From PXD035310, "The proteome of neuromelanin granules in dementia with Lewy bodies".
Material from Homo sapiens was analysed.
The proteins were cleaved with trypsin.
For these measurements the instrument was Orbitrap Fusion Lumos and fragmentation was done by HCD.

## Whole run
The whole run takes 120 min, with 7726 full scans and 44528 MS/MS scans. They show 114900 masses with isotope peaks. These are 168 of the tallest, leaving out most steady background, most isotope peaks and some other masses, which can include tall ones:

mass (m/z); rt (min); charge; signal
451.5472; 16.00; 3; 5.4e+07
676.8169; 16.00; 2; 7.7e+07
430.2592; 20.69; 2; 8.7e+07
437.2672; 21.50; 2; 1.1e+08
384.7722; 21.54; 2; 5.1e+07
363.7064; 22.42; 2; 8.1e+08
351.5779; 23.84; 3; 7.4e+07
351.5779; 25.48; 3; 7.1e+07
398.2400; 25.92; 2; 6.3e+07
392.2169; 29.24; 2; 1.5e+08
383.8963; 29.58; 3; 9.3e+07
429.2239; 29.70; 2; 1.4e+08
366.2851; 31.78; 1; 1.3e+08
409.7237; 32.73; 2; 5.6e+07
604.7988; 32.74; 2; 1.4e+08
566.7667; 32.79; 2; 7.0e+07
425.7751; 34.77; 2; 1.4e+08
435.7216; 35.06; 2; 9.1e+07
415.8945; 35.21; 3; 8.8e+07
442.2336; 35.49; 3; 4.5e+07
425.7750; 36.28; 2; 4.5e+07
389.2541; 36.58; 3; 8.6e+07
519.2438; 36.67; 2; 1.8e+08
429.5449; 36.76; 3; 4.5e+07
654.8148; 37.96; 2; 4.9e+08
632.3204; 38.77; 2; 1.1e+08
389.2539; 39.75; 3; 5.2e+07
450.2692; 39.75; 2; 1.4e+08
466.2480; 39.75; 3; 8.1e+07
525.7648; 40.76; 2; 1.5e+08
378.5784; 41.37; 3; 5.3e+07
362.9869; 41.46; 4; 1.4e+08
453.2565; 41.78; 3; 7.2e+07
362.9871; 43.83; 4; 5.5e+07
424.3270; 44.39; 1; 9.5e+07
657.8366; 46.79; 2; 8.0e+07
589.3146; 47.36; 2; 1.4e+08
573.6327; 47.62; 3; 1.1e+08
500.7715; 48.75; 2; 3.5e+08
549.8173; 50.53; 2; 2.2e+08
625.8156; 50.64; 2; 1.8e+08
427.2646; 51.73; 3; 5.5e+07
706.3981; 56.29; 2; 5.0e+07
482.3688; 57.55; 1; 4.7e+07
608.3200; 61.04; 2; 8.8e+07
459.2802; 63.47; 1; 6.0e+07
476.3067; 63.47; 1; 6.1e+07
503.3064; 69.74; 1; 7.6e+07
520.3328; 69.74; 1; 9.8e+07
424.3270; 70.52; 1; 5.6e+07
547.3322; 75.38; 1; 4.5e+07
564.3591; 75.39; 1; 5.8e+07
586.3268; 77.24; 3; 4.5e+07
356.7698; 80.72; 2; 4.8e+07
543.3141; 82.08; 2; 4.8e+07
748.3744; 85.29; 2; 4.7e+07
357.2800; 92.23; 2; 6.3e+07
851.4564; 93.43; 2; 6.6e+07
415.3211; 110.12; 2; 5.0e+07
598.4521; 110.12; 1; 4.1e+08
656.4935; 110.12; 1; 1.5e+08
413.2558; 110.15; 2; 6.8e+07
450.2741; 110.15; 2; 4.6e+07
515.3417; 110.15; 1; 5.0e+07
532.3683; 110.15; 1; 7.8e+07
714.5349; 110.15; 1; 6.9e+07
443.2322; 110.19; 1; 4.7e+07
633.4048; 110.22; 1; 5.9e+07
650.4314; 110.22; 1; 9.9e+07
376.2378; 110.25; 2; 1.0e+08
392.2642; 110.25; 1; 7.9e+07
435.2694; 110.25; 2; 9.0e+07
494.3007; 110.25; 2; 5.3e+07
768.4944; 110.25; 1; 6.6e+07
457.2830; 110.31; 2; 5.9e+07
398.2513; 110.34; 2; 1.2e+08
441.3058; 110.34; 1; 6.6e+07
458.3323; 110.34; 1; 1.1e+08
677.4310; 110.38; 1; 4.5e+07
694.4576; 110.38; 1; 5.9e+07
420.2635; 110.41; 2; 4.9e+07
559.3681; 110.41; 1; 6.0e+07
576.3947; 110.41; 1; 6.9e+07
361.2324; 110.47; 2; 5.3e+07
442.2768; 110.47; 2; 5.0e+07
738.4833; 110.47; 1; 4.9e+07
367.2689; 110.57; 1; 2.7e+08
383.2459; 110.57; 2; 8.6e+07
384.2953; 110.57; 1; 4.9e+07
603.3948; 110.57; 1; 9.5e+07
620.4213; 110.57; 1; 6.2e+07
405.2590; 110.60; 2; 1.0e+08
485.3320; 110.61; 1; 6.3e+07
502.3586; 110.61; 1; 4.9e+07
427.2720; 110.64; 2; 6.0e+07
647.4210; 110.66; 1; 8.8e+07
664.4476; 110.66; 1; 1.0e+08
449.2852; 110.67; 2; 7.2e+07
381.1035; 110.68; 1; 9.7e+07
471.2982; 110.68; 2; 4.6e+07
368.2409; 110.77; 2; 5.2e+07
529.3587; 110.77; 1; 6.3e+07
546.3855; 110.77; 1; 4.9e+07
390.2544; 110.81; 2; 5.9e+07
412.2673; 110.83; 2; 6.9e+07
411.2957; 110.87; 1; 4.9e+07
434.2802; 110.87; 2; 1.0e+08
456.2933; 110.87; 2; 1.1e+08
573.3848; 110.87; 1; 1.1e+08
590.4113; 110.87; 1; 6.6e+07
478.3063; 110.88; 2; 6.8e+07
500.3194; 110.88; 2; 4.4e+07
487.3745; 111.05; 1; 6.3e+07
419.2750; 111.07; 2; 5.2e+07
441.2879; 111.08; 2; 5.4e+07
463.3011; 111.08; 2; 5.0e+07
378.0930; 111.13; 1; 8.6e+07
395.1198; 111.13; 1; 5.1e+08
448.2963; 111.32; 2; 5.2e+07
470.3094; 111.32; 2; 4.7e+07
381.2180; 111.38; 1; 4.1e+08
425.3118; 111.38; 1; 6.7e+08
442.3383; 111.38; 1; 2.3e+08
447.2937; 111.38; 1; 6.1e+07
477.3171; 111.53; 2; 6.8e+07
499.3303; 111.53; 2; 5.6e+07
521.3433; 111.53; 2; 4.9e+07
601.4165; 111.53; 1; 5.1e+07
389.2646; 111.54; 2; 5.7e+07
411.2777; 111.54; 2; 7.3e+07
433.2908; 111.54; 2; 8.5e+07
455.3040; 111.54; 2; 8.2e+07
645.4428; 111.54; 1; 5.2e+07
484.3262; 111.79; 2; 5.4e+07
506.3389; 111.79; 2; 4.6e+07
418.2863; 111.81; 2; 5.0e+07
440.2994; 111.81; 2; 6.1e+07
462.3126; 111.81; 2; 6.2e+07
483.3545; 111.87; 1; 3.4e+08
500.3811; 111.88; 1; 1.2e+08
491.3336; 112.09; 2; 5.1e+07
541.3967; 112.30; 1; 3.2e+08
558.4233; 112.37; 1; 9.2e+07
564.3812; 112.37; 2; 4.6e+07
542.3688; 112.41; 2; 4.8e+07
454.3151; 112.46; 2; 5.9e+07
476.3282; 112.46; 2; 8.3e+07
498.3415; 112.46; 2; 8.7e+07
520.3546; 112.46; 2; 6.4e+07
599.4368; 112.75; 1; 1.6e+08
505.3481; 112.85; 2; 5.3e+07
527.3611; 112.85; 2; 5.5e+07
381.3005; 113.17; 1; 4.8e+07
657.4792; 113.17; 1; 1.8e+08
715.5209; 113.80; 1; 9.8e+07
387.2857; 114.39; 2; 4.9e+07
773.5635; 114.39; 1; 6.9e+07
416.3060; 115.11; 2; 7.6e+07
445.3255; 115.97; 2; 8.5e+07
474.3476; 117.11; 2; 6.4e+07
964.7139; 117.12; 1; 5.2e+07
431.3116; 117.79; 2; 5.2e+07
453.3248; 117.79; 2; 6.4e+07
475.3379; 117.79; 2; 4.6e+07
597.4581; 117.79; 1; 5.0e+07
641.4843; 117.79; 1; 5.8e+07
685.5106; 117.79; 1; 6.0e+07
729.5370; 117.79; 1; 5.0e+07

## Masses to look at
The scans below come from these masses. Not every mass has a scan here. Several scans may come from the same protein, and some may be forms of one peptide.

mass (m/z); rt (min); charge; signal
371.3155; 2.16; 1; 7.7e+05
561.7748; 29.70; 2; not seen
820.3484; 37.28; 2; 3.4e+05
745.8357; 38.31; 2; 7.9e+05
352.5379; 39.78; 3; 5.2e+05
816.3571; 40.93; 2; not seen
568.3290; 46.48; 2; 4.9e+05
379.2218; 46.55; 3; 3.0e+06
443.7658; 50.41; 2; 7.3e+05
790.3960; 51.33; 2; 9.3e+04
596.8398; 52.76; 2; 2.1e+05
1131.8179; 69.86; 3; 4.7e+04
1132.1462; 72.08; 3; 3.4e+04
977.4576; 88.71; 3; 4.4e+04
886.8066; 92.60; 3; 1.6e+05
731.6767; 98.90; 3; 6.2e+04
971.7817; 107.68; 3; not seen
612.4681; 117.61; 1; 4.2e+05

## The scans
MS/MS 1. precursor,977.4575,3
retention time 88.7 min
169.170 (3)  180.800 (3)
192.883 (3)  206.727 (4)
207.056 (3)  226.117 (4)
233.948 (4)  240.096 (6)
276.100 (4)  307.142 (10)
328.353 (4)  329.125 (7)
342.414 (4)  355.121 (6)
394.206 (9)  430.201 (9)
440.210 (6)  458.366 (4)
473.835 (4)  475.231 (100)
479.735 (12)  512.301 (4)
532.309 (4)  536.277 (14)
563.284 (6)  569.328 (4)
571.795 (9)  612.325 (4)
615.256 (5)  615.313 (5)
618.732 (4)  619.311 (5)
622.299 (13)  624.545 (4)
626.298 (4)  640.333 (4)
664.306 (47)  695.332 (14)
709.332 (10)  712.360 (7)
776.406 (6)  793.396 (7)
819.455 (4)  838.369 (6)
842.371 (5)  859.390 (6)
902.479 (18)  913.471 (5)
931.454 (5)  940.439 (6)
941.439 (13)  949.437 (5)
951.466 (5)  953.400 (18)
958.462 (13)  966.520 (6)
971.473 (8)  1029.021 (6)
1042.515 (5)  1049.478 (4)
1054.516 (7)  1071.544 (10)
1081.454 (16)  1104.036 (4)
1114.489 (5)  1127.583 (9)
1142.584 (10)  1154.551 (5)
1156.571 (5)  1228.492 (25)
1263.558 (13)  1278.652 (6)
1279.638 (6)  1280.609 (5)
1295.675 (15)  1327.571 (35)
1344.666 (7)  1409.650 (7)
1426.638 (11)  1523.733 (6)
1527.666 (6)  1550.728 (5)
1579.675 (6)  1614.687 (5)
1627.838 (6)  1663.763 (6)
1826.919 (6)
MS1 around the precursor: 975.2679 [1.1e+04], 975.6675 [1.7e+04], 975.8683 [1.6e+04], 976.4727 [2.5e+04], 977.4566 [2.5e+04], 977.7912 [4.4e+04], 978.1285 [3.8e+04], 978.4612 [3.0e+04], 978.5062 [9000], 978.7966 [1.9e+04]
Fragment matches: 240.096 is b2-NH3, 276.100 is internal M(ox)Q, 307.142 is y2, 329.125 is internal PAC(cam), 355.121 is b3-NH3, 475.231 is y4, 622.299 is y5, 695.332 is b6-NH3, 709.332 is y6, 712.360 is b6, 838.369 is y7, 842.371 is b7-NH3, 859.390 is b7, 941.439 is b8-NH3, 953.400 is y8, 958.462 is b8, 1054.516 is b9-NH3, 1071.544 is b9, 1081.454 is y9, 1142.584 is b10, 1228.492 is y10, 1263.558 is y11-CH4SO, 1327.571 is y11, 1426.638 is y12, 1527.666 is y13
Best candidate: QQDLNIM(ox)VLASSSTVVM(ox)QDESFPAC(cam)K
Confidence in the match: secure, 99%
Also possible: none found
Source protein: Microtubule-associated protein 1B (MAP1B, P46821)

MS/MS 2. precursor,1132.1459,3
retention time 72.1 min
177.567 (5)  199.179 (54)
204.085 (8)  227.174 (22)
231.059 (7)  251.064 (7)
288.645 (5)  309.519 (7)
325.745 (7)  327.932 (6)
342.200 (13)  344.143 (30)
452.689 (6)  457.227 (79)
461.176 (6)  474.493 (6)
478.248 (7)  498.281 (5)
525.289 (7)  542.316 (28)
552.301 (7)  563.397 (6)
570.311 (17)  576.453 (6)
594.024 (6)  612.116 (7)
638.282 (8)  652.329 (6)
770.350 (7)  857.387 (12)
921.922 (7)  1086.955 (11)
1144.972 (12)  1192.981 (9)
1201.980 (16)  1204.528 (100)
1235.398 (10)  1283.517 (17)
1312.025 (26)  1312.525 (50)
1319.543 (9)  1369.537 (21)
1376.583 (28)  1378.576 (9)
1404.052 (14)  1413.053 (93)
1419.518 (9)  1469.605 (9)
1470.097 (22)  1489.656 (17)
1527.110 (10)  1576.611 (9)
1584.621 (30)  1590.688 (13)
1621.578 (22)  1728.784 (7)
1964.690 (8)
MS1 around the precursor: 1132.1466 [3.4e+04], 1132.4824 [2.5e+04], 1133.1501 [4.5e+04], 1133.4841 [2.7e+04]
Fragment matches: 199.179 is a2, 227.174 is b2, 231.059 is internal DD, 342.200 is b3, 344.143 is internal LDD, 457.227 is b4, 478.248 is y4, 542.316 is a5, 552.301 is b5-H2O, 570.311 is b5, 770.350 is y6, 857.387 is y7, 1086.955 is y20++, 1192.981 is y22-H2O++, 1201.980 is y22++, 1204.528 is y10, 1283.517 is y23++, 1312.025 is y24++, 1312.525 is y24++ 13C, 1319.543 is y11, 1369.537 is y25++, 1376.583 is y12, 1404.052 is y26-H2O++, 1413.053 is y26++, 1469.605 is y27++, 1470.097 is y27++ 13C, 1489.656 is y13, 1527.110 is y28++, 1584.621 is y29++
Best candidate: LLDDISN(deam)GYDDSEDGGHTLGDPSYSYETTEK
Confidence in the match: secure, 98%
Also possible: none found
Source protein: Microtubule-associated protein 1B (MAP1B, P46821)

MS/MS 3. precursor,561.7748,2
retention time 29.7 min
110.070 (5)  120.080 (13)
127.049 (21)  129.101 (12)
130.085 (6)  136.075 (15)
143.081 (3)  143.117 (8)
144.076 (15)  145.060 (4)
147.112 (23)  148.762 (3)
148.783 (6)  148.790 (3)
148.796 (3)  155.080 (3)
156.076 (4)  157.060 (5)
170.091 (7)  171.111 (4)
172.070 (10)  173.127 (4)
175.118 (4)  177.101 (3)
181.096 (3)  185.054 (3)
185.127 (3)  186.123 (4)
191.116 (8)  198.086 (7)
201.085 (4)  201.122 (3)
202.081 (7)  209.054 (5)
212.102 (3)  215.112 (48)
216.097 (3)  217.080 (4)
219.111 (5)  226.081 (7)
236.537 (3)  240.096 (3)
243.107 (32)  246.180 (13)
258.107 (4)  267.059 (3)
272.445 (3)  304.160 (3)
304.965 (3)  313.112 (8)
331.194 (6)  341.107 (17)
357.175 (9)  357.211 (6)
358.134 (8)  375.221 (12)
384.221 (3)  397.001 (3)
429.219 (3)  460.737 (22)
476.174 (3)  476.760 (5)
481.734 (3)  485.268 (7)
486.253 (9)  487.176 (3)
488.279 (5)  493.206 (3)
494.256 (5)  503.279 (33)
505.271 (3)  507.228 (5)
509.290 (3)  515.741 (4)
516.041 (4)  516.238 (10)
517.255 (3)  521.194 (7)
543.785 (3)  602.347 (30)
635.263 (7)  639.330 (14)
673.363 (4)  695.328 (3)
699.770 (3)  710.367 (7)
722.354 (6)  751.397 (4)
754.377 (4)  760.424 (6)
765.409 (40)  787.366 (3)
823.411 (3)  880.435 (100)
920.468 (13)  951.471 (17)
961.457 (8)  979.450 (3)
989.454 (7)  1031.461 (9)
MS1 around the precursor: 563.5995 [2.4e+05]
Fragment matches: 129.101 is y1-H2O, 130.085 is y1-NH3, 136.075 is imm(Y), 144.076 is a1, 147.112 is y1, 172.070 is b1, 215.112 is a2, 226.081 is b2-NH3, 240.096 is internal QE-H2O, 243.107 is b2, 246.180 is y2, 258.107 is internal QE, 341.107 is b3-NH3, 357.175 is internal VQE, 357.211 is y3-H2O, 358.134 is b3, 375.221 is y3, 485.268 is y4-H2O, 486.253 is y4-NH3, 503.279 is y4, 521.194 is b4, 602.347 is y5, 765.409 is y6, 880.435 is y7, 951.471 is y8
Best candidate: (cam)-NADYVQEVK
Confidence in the match: probable, 85%
Also possible: none found
Source protein: Synaptic vesicle membrane protein VAT-1 homolog-like (VAT1L, Q9HCJ6)

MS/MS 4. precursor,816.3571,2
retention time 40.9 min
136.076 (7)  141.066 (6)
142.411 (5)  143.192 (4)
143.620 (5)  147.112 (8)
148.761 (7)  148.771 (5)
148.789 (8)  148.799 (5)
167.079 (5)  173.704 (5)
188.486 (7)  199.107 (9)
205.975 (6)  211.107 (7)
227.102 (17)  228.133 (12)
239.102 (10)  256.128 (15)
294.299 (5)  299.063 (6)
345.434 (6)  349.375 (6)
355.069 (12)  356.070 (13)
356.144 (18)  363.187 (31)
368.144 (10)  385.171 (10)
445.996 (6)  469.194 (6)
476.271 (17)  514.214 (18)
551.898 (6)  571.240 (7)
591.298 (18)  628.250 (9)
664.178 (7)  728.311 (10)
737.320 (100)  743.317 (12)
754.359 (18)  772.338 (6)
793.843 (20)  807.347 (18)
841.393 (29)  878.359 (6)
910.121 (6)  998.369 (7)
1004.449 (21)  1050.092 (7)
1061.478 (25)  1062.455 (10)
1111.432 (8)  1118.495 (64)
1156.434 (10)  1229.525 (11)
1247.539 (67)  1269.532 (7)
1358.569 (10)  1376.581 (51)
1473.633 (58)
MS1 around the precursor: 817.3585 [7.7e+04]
Fragment matches: 136.076 is imm(Y), 147.112 is y1, 199.107 is internal PE-CO, 227.102 is internal PE, 228.133 is a2, 256.128 is b2, 356.144 is internal PEE, 363.187 is y3, 385.171 is b3, 476.271 is y4, 514.214 is b4, 571.240 is b5, 591.298 is y5, 628.250 is b6, 728.311 is y13-H2O++, 737.320 is y13++, 754.359 is y6, 807.347 is prec-H2O++, 841.393 is y7, 878.359 is b8, 1004.449 is y8, 1061.478 is y9, 1118.495 is y10, 1156.434 is b10, 1229.525 is y11-H2O, 1247.539 is y11, 1269.532 is b11, 1358.569 is y12-H2O, 1376.581 is y12, 1473.633 is y13
Best candidate: (cam)-TPEEGGYSYDISEK
Confidence in the match: favoured, 75%
Also possible: none found
Source protein: Microtubule-associated protein 1B (MAP1B, P46821), if the peptide is right

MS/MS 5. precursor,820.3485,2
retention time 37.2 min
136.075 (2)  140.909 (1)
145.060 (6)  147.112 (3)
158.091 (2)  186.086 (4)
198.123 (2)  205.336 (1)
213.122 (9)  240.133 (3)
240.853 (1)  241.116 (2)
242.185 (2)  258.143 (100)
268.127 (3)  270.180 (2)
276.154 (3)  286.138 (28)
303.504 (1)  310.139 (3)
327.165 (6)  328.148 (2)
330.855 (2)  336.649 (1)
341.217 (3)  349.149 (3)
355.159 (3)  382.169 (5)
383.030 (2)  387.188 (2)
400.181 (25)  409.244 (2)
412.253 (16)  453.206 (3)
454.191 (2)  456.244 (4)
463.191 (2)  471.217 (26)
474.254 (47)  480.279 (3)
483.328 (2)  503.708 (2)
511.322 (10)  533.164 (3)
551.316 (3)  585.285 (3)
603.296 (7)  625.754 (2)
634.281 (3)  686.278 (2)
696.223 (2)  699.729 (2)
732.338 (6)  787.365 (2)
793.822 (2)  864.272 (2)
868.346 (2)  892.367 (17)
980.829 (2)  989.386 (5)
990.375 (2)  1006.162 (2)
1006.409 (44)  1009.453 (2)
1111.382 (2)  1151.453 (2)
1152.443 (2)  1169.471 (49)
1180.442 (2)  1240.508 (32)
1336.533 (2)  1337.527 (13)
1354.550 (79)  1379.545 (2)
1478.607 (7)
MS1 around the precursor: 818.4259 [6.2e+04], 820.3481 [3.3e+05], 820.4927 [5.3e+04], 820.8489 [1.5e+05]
Fragment matches: 136.075 is imm(Y), 145.060 is a1, 147.112 is y1, 158.091 is internal NA-CO, 186.086 is internal NA, 258.143 is a2, 268.127 is b2-H2O, 276.154 is y2, 286.138 is b2, 310.139 is internal EPT-H2O, 328.148 is internal EPT, 349.149 is internal NAY, 382.169 is b3-H2O, 400.181 is b3, 453.206 is b4-H2O, 454.191 is b4-NH3, 456.244 is y4-H2O, 463.191 is internal NAYN, 471.217 is b4, 474.254 is y4, 503.708 is y8++, 533.164 is internal NC(cam)EE, 585.285 is y5-H2O, 603.296 is y5, 634.281 is b5, 732.338 is y6, 892.367 is y7, 989.386 is y8-NH3, 1006.409 is y8, 1151.453 is y9-H2O, 1152.443 is y9-NH3, 1169.471 is y9, 1240.508 is y10, 1336.533 is y11-H2O, 1337.527 is y11-NH3, 1354.550 is y11
Best candidate: D(cam)INAYNC(cam)EEPTEK
Confidence in the match: outside chance, 35%
Also possible: (cam)-DINAYNC(cam)EEPTEK (outside chance, 20%)
The doubt is over which residue is modified.
Source protein: Peroxiredoxin-6 (PRDX6, P30041), if the peptide is right

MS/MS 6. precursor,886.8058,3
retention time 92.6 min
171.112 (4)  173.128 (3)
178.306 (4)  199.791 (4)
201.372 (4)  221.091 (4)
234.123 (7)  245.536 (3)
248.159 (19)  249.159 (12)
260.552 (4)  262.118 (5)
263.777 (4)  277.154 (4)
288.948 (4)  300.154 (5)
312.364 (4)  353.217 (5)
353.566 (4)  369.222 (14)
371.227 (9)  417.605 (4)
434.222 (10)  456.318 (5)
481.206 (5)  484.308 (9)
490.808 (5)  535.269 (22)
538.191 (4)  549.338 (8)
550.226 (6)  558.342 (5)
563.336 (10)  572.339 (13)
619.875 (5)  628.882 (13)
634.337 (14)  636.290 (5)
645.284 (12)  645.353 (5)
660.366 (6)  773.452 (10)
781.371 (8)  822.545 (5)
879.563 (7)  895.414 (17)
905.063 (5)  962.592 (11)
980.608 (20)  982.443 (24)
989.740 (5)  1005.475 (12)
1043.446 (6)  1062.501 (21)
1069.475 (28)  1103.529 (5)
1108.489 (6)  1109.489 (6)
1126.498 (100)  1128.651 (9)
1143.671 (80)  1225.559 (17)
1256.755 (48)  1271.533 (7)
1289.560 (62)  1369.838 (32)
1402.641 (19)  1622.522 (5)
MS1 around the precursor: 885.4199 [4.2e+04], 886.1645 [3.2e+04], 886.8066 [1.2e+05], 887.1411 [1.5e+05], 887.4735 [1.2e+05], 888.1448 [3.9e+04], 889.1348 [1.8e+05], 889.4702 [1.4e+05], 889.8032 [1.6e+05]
Fragment matches: 171.112 is b2, 221.091 is internal YG, 248.159 is y2, 249.159 is internal YI-CO, 277.154 is internal YI, 353.217 is b4-H2O, 371.227 is b4, 434.222 is y4, 456.318 is a5, 484.308 is b5, 490.808 is b10++, 535.269 is y5, 563.336 is b11-H2O++, 572.339 is b11++, 619.875 is b12-H2O++, 628.882 is b12++, 634.337 is y6, 645.284 is y12++, 645.353 is internal PLGTYI, 781.371 is y7, 822.545 is b8, 879.563 is b9, 895.414 is y8, 962.592 is b10-H2O, 980.608 is b10, 982.443 is y9, 1005.475 is y10-CH4SO, 1062.501 is y11-CH4SO, 1069.475 is y10, 1108.489 is y11-H2O, 1109.489 is y11-H2O 13C, 1126.498 is y11, 1143.671 is b11, 1225.559 is y12-CH4SO, 1256.755 is b12, 1289.560 is y12, 1369.838 is b13, 1402.641 is y13
Best candidate: GLSLLKPLGTYILYGSSNM(ox)VTGETK
Confidence in the match: secure, 99%
Also possible: none found
Source protein: Synaptic vesicle membrane protein VAT-1 homolog-like (VAT1L, Q9HCJ6)

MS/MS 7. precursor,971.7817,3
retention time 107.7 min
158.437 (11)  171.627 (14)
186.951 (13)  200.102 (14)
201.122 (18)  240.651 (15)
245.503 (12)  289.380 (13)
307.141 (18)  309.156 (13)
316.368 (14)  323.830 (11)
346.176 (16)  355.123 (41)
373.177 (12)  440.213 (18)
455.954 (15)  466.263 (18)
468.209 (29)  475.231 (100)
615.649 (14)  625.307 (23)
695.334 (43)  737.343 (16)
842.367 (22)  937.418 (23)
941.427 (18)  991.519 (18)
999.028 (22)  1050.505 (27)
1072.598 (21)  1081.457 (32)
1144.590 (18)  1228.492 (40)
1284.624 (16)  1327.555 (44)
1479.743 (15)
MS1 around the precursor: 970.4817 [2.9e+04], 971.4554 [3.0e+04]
Against scan 1, the neutral mass is about 17.03 Da lighter. Recurring here: scan 1's y2, y4, y9, y10 and y11. Moved by the same mass: that scan's b6 to 695.334, b7 to 842.367, b8 to 941.427.
Fragment matches: 201.122 is internal TV, 307.141 is y2, 346.176 is internal VVM(ox), 355.123 is b3, 440.213 is a4, 468.209 is b4, 475.231 is y4, 695.334 is b6, 842.367 is b7, 941.427 is b8, 1081.457 is y9, 1228.492 is y10, 1327.555 is y11
Best candidate: (pyro)-QQDLNIM(ox)VLASSSTVVM(ox)QDESFPAC(cam)K
Confidence in the match: probable, 90%
Also possible: none found
Source protein: Microtubule-associated protein 1B (MAP1B, P46821)

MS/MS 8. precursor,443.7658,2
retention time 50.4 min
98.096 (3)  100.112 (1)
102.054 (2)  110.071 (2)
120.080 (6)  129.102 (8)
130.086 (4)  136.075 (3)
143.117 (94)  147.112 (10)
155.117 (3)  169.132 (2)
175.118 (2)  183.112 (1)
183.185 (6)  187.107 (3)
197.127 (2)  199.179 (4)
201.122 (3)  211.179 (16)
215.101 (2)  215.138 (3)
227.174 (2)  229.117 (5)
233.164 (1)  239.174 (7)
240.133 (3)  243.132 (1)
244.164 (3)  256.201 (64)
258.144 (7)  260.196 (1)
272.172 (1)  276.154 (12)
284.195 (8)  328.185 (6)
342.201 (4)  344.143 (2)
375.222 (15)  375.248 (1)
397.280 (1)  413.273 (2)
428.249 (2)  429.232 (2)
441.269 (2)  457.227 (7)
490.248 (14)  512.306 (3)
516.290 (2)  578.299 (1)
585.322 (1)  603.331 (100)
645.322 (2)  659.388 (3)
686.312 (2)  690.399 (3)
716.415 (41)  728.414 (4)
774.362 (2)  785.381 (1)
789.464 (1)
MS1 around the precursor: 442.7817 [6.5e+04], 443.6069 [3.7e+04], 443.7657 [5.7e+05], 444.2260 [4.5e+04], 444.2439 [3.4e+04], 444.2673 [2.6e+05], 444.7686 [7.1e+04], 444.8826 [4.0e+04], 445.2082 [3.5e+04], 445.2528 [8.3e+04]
Fragment matches: 102.054 is imm(E), 129.102 is y1-H2O, 130.086 is y1-NH3, 143.117 is a1, 147.112 is y1, 187.107 is internal DV-CO, 199.179 is internal IL-CO, 201.122 is internal LD-CO, 215.101 is internal DV, 227.174 is internal IL, 229.117 is internal LD, 256.201 is a2, 258.144 is y2-H2O, 276.154 is y2, 284.195 is b2, 328.185 is internal LDV, 342.201 is internal ILD, 344.143 is internal DVE, 375.222 is y3, 397.280 is b3, 441.269 is internal ILDV, 457.227 is internal LDVE, 490.248 is y4, 512.306 is b4, 585.322 is y5-H2O, 603.331 is y5, 716.415 is y6
Best candidate: (cam)-LILDVEK
Confidence in the match: probable, 85%
Also possible: none found
Source protein: Synaptic vesicle membrane protein VAT-1 homolog-like (VAT1L, Q9HCJ6)

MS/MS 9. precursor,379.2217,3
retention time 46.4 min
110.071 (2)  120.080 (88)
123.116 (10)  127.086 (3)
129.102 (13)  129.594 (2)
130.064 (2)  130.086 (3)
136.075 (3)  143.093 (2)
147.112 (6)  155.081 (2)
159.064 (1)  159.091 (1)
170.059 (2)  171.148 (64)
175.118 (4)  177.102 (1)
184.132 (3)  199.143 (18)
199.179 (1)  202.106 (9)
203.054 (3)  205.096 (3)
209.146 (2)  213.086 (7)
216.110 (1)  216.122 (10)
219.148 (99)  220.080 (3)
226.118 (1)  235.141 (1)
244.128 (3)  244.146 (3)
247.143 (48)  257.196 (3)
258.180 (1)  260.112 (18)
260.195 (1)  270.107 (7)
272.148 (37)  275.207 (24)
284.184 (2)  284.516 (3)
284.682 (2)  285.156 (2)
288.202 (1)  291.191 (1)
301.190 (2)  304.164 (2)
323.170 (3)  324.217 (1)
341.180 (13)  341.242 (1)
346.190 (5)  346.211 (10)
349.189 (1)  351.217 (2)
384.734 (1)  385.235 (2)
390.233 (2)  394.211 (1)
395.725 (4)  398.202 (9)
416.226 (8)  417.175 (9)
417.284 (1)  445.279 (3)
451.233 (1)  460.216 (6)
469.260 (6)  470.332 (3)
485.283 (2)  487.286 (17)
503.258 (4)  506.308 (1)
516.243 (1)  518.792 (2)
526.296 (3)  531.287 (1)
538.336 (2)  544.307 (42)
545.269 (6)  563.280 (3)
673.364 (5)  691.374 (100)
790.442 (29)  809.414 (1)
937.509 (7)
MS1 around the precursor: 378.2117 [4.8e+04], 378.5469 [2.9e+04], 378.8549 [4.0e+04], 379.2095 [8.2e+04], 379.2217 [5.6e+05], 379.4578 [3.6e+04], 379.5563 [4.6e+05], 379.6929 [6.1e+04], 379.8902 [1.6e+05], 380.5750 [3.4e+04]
Fragment matches: 120.080 is imm(F), 127.086 is internal GP-CO, 129.102 is y1-H2O, 129.594 is y2-NH3++, 130.086 is y1-NH3, 147.112 is y1, 155.081 is internal GP, 171.148 is a2, 177.102 is internal FG-CO, 199.143 is b2, 205.096 is internal FG, 213.086 is internal PD, 219.148 is internal VF-CO, 235.141 is y4-H2O++, 244.128 is internal DK, 244.146 is y4++, 247.143 is internal VF, 257.196 is y2-H2O, 258.180 is y2-NH3, 270.107 is internal GPD, 275.207 is y2, 304.164 is internal VFG, 341.180 is internal PDK, 346.190 is y6++, 346.211 is b3, 390.233 is y3, 394.211 is internal FVF, 395.725 is y7++, 398.202 is internal GPDK, 417.175 is internal FGPD, 417.284 is a4, 445.279 is b4, 451.233 is internal FVFG, 469.260 is y8++, 487.286 is y4, 518.792 is y9++, 526.296 is y5-H2O, 544.307 is y5, 673.364 is y6-H2O, 691.374 is y6, 790.442 is y7, 937.509 is y8
Best candidate: VVFVFGPDKK
Confidence in the match: secure, 99%
Also possible: none found
Source protein: Peroxiredoxin-6 (PRDX6, P30041)

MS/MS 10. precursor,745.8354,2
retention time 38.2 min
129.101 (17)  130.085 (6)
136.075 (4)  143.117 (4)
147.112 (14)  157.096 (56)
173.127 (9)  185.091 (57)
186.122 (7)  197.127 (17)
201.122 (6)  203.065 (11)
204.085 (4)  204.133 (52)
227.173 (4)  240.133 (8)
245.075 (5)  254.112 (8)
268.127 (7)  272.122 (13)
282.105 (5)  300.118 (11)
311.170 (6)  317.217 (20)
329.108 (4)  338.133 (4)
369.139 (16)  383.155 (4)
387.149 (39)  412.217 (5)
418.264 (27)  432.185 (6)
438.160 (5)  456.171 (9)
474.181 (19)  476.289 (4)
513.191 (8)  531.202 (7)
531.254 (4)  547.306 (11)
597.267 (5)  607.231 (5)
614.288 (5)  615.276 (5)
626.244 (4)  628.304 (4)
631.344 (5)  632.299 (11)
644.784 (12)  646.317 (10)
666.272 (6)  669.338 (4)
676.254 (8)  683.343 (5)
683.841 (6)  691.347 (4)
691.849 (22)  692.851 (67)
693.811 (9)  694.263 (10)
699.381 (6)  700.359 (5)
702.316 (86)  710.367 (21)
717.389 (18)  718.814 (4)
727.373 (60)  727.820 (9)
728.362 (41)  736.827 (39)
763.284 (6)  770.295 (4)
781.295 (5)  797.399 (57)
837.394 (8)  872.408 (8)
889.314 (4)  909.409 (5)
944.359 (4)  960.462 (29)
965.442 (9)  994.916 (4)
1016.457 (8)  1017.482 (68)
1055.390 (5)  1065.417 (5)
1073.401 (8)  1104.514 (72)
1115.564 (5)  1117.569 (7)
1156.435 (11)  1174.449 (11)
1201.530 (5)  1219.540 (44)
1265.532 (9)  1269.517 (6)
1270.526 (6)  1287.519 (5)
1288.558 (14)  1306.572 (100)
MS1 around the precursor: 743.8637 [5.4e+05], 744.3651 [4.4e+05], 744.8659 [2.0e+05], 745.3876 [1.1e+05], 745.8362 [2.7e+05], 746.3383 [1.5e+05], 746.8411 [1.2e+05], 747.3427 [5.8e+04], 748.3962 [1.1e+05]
Fragment matches: 129.101 is y1-H2O, 130.085 is y1-NH3, 136.075 is imm(Y), 147.112 is y1, 157.096 is a2, 185.091 is b2, 186.122 is y2-H2O, 203.065 is internal SD, 204.133 is y2, 254.112 is b3-H2O, 272.122 is b3, 282.105 is internal PSD-H2O, 300.118 is internal PSD, 317.217 is y3, 369.139 is b4-H2O, 387.149 is b4, 418.264 is y4, 456.171 is b5-H2O, 474.181 is b5, 513.191 is b6-H2O, 531.202 is b6, 547.306 is y5, 607.231 is internal PSDSGY, 644.784 is y12-H2O++, 666.272 is a7, 676.254 is b7-H2O, 694.263 is b7, 702.316 is y13++, 710.367 is y6, 736.827 is prec-H2O++, 763.284 is b8-H2O, 781.295 is b8, 797.399 is y7, 944.359 is b9, 960.462 is y8, 1017.482 is y9, 1055.390 is b10-H2O, 1073.401 is b10, 1104.514 is y10, 1156.435 is b11-H2O, 1174.449 is b11, 1201.530 is y11-H2O, 1219.540 is y11, 1269.517 is b12-H2O, 1270.526 is b12-H2O 13C, 1287.519 is b12, 1288.558 is y12-H2O, 1306.572 is y12
Best candidate: SPSDSGYSYETIGK
Confidence in the match: secure, 99%
Also possible: none found
Source protein: Microtubule-associated protein 1B (MAP1B, P46821)

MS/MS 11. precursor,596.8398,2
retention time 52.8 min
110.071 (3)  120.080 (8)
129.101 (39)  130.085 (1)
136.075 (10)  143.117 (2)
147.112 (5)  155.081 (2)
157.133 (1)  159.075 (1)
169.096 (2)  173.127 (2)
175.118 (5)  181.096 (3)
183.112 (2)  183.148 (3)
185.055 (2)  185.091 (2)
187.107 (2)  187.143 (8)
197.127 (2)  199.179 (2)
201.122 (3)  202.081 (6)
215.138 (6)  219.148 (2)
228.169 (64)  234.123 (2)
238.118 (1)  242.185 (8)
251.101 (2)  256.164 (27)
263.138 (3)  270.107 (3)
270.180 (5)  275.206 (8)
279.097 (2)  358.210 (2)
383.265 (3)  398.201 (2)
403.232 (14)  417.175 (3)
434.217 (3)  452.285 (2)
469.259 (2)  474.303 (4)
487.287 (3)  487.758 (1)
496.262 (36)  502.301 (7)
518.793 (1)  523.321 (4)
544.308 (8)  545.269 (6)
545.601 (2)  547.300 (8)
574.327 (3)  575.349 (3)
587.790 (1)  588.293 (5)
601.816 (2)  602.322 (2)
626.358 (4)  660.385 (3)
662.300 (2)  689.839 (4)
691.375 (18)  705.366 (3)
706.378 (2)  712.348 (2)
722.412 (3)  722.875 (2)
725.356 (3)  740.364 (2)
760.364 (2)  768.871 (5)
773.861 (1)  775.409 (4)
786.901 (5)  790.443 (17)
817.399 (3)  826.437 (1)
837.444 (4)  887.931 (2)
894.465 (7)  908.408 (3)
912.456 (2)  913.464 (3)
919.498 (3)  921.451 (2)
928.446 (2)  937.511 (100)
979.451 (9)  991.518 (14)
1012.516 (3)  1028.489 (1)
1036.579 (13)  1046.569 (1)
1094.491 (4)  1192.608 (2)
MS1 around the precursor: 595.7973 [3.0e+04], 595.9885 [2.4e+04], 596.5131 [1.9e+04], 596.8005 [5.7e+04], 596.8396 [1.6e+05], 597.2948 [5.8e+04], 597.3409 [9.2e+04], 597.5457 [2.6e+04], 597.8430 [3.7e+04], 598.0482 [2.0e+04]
Compared with scan 9, the neutral mass is about 57.02 Da heavier. Shared peaks include scan 9's y2, y4, y5, y6, y7, y8, y8++ and y9++. Shifted by that mass: that scan's b2 to 256.164, b3 to 403.232, b4 to 502.301.
Fragment matches: 120.080 is imm(F), 129.101 is a1, 130.085 is y1-NH3, 147.112 is y1, 155.081 is internal GP, 228.169 is a2, 256.164 is b2, 270.107 is internal GPD, 275.206 is y2, 398.201 is internal GPDK, 403.232 is b3, 417.175 is internal FGPD, 469.259 is y8++, 474.303 is a4, 487.287 is y4, 502.301 is b4, 518.793 is y9++, 544.308 is y5, 691.375 is y6, 790.443 is y7, 919.498 is y8-H2O, 937.511 is y8, 1036.579 is y9, 1046.569 is b9
Best candidate: (cam)-VVFVFGPDKK
Confidence in the match: favoured, 80%
Also possible: none found
Source protein: Peroxiredoxin-6 (PRDX6, P30041), if the peptide is right

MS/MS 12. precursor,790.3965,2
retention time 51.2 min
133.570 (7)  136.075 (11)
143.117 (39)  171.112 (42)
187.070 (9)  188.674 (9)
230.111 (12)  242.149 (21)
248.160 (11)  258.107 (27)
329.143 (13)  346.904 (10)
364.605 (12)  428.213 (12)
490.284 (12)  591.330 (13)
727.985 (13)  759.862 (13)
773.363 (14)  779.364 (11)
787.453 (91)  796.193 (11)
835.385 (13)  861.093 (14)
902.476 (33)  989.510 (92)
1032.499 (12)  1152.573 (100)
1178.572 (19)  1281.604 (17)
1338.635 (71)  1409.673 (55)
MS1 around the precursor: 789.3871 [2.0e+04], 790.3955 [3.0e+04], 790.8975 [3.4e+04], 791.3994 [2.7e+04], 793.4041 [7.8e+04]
Fragment matches: 136.075 is imm(Y), 143.117 is a2, 171.112 is b2, 187.070 is internal GE, 242.149 is b3, 248.160 is y2, 258.107 is internal AGE, 428.213 is b5, 490.284 is y4, 591.330 is y5, 787.453 is y7, 902.476 is y8, 989.510 is y9, 1152.573 is y10, 1281.604 is y11, 1338.635 is y12, 1409.673 is y13
Best candidate: AVAGEYSDPVTLETK
Confidence in the match: secure, 99%
Also possible: none found
Source protein: FSD1-like protein (FSD1L, Q9BXM9)

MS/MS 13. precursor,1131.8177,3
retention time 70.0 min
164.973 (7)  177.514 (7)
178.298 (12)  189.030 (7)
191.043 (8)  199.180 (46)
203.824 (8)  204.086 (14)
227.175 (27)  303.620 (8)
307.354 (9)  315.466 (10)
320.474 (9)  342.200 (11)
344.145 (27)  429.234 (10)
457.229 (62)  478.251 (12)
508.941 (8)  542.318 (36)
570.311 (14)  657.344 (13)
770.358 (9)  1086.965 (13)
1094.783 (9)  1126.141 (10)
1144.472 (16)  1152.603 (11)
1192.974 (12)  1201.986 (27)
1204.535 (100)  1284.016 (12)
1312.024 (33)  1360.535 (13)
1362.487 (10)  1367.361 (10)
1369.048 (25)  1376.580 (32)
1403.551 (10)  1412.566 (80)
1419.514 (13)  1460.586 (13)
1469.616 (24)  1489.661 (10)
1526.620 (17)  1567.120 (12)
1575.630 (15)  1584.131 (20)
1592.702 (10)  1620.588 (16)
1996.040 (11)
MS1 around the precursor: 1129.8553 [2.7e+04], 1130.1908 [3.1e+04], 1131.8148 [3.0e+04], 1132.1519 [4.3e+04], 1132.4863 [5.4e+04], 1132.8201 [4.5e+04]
Relative to scan 2, the neutral mass is about 0.98 Da lighter. Shared peaks include that scan's y4, y6, y10, y12, y13, y20++, y22++ and y24++. Moved by the same mass, divided by the ion's charge: scan 2's y25++ to 1369.048, y26++ to 1412.566, y28++ to 1526.620, y29++ to 1584.131.
Fragment matches: 199.180 is a2, 227.175 is b2, 342.200 is b3, 344.145 is internal LDD, 429.234 is a4, 457.229 is b4, 478.251 is y4, 542.318 is a5, 570.311 is b5, 657.344 is b6, 770.358 is y6, 1086.965 is y20++, 1126.141 is prec-NH3+++, 1144.472 is y21++, 1192.974 is y22-H2O++, 1201.986 is y22++, 1204.535 is y10, 1312.024 is y24++, 1360.535 is y25-NH3++, 1369.048 is y25++, 1376.580 is y12, 1403.551 is y26-H2O++, 1412.566 is y26++, 1460.586 is y27-NH3++, 1489.661 is y13, 1526.620 is y28++, 1575.630 is y29-NH3++, 1584.131 is y29++
Best candidate: LLDDISNGYDDSEDGGHTLGDPSYSYETTEK
Confidence in the match: probable, 90%
Also possible: none found
Source protein: Microtubule-associated protein 1B (MAP1B, P46821)

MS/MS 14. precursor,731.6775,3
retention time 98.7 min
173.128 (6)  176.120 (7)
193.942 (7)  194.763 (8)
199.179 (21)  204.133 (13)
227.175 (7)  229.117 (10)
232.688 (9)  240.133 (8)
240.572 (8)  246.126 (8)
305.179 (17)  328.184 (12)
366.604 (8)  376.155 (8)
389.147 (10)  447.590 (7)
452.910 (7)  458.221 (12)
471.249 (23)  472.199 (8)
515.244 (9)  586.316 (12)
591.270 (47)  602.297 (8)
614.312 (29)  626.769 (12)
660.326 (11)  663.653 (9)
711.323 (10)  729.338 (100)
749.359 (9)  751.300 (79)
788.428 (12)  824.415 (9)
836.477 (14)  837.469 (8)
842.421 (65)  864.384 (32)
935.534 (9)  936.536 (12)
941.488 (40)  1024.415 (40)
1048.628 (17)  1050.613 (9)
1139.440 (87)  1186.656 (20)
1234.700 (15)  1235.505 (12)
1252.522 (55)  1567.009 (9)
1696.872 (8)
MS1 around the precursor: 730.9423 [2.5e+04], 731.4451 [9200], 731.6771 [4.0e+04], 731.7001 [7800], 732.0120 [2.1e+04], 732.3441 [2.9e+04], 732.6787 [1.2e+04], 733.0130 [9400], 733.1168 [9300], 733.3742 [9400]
Fragment matches: 204.133 is y2, 229.117 is internal DI, 240.133 is b2-H2O, 305.179 is y3, 328.184 is internal VDI, 376.155 is y7++, 389.147 is internal LDC(cam), 458.221 is b4, 515.244 is b5, 586.316 is a6, 591.270 is y6, 614.312 is b6, 626.769 is y11++, 711.323 is b7-H2O, 729.338 is b7, 751.300 is y7, 824.415 is b8-H2O, 842.421 is b8, 864.384 is y8, 941.488 is b9, 1024.415 is y9, 1139.440 is y10, 1235.505 is y11-NH3, 1252.522 is y11
Best candidate: (cam)-ISAEGVDIVLDC(cam)LC(cam)GDNTGK
Confidence in the match: uncertain, 60%
Also possible: none found
Source protein: Synaptic vesicle membrane protein VAT-1 homolog-like (VAT1L, Q9HCJ6), if the peptide is right

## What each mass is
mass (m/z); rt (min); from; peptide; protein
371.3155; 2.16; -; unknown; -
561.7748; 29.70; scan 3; (cam)-NADYVQEVK; VAT1L
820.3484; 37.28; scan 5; D(cam)INAYNC(cam)EEPTEK (only a guess); PRDX6, if the peptide is right
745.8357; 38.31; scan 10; SPSDSGYSYETIGK; MAP1B
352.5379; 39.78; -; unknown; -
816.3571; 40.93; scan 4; (cam)-TPEEGGYSYDISEK (uncertain); MAP1B, if the peptide is right
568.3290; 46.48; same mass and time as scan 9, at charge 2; VVFVFGPDKK; PRDX6
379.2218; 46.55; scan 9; VVFVFGPDKK; PRDX6
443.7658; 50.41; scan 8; (cam)-LILDVEK; VAT1L
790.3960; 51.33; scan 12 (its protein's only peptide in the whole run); AVAGEYSDPVTLETK; FSD1L (rests on one peptide)
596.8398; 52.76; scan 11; (cam)-VVFVFGPDKK (uncertain); PRDX6, if the peptide is right
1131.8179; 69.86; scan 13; LLDDISNGYDDSEDGGHTLGDPSYSYETTEK; MAP1B
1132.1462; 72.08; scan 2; LLDDISN(deam)GYDDSEDGGHTLGDPSYSYETTEK; MAP1B
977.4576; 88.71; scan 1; QQDLNIM(ox)VLASSSTVVM(ox)QDESFPAC(cam)K; MAP1B
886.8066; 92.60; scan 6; GLSLLKPLGTYILYGSSNM(ox)VTGETK; VAT1L
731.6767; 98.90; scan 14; (cam)-ISAEGVDIVLDC(cam)LC(cam)GDNTGK (uncertain); VAT1L, if the peptide is right
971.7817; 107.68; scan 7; (pyro)-QQDLNIM(ox)VLASSSTVVM(ox)QDESFPAC(cam)K; MAP1B
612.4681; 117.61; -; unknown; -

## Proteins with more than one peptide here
- Scans 1, 2, 7, 10 and 13: 3 peptides of Microtubule-associated protein 1B (MAP1B, P46821). These scans cover residues 1915-1928, 1983-2013 and 2440-2465 of its 2468 residues. Scan 4 may belong here too.
- Scans 3, 6 and 8: 3 peptides of Synaptic vesicle membrane protein VAT-1 homolog-like (VAT1L, Q9HCJ6). These scans cover residues 232-240, 262-286 and 376-382 of its 419 residues. Scan 14 may belong here too.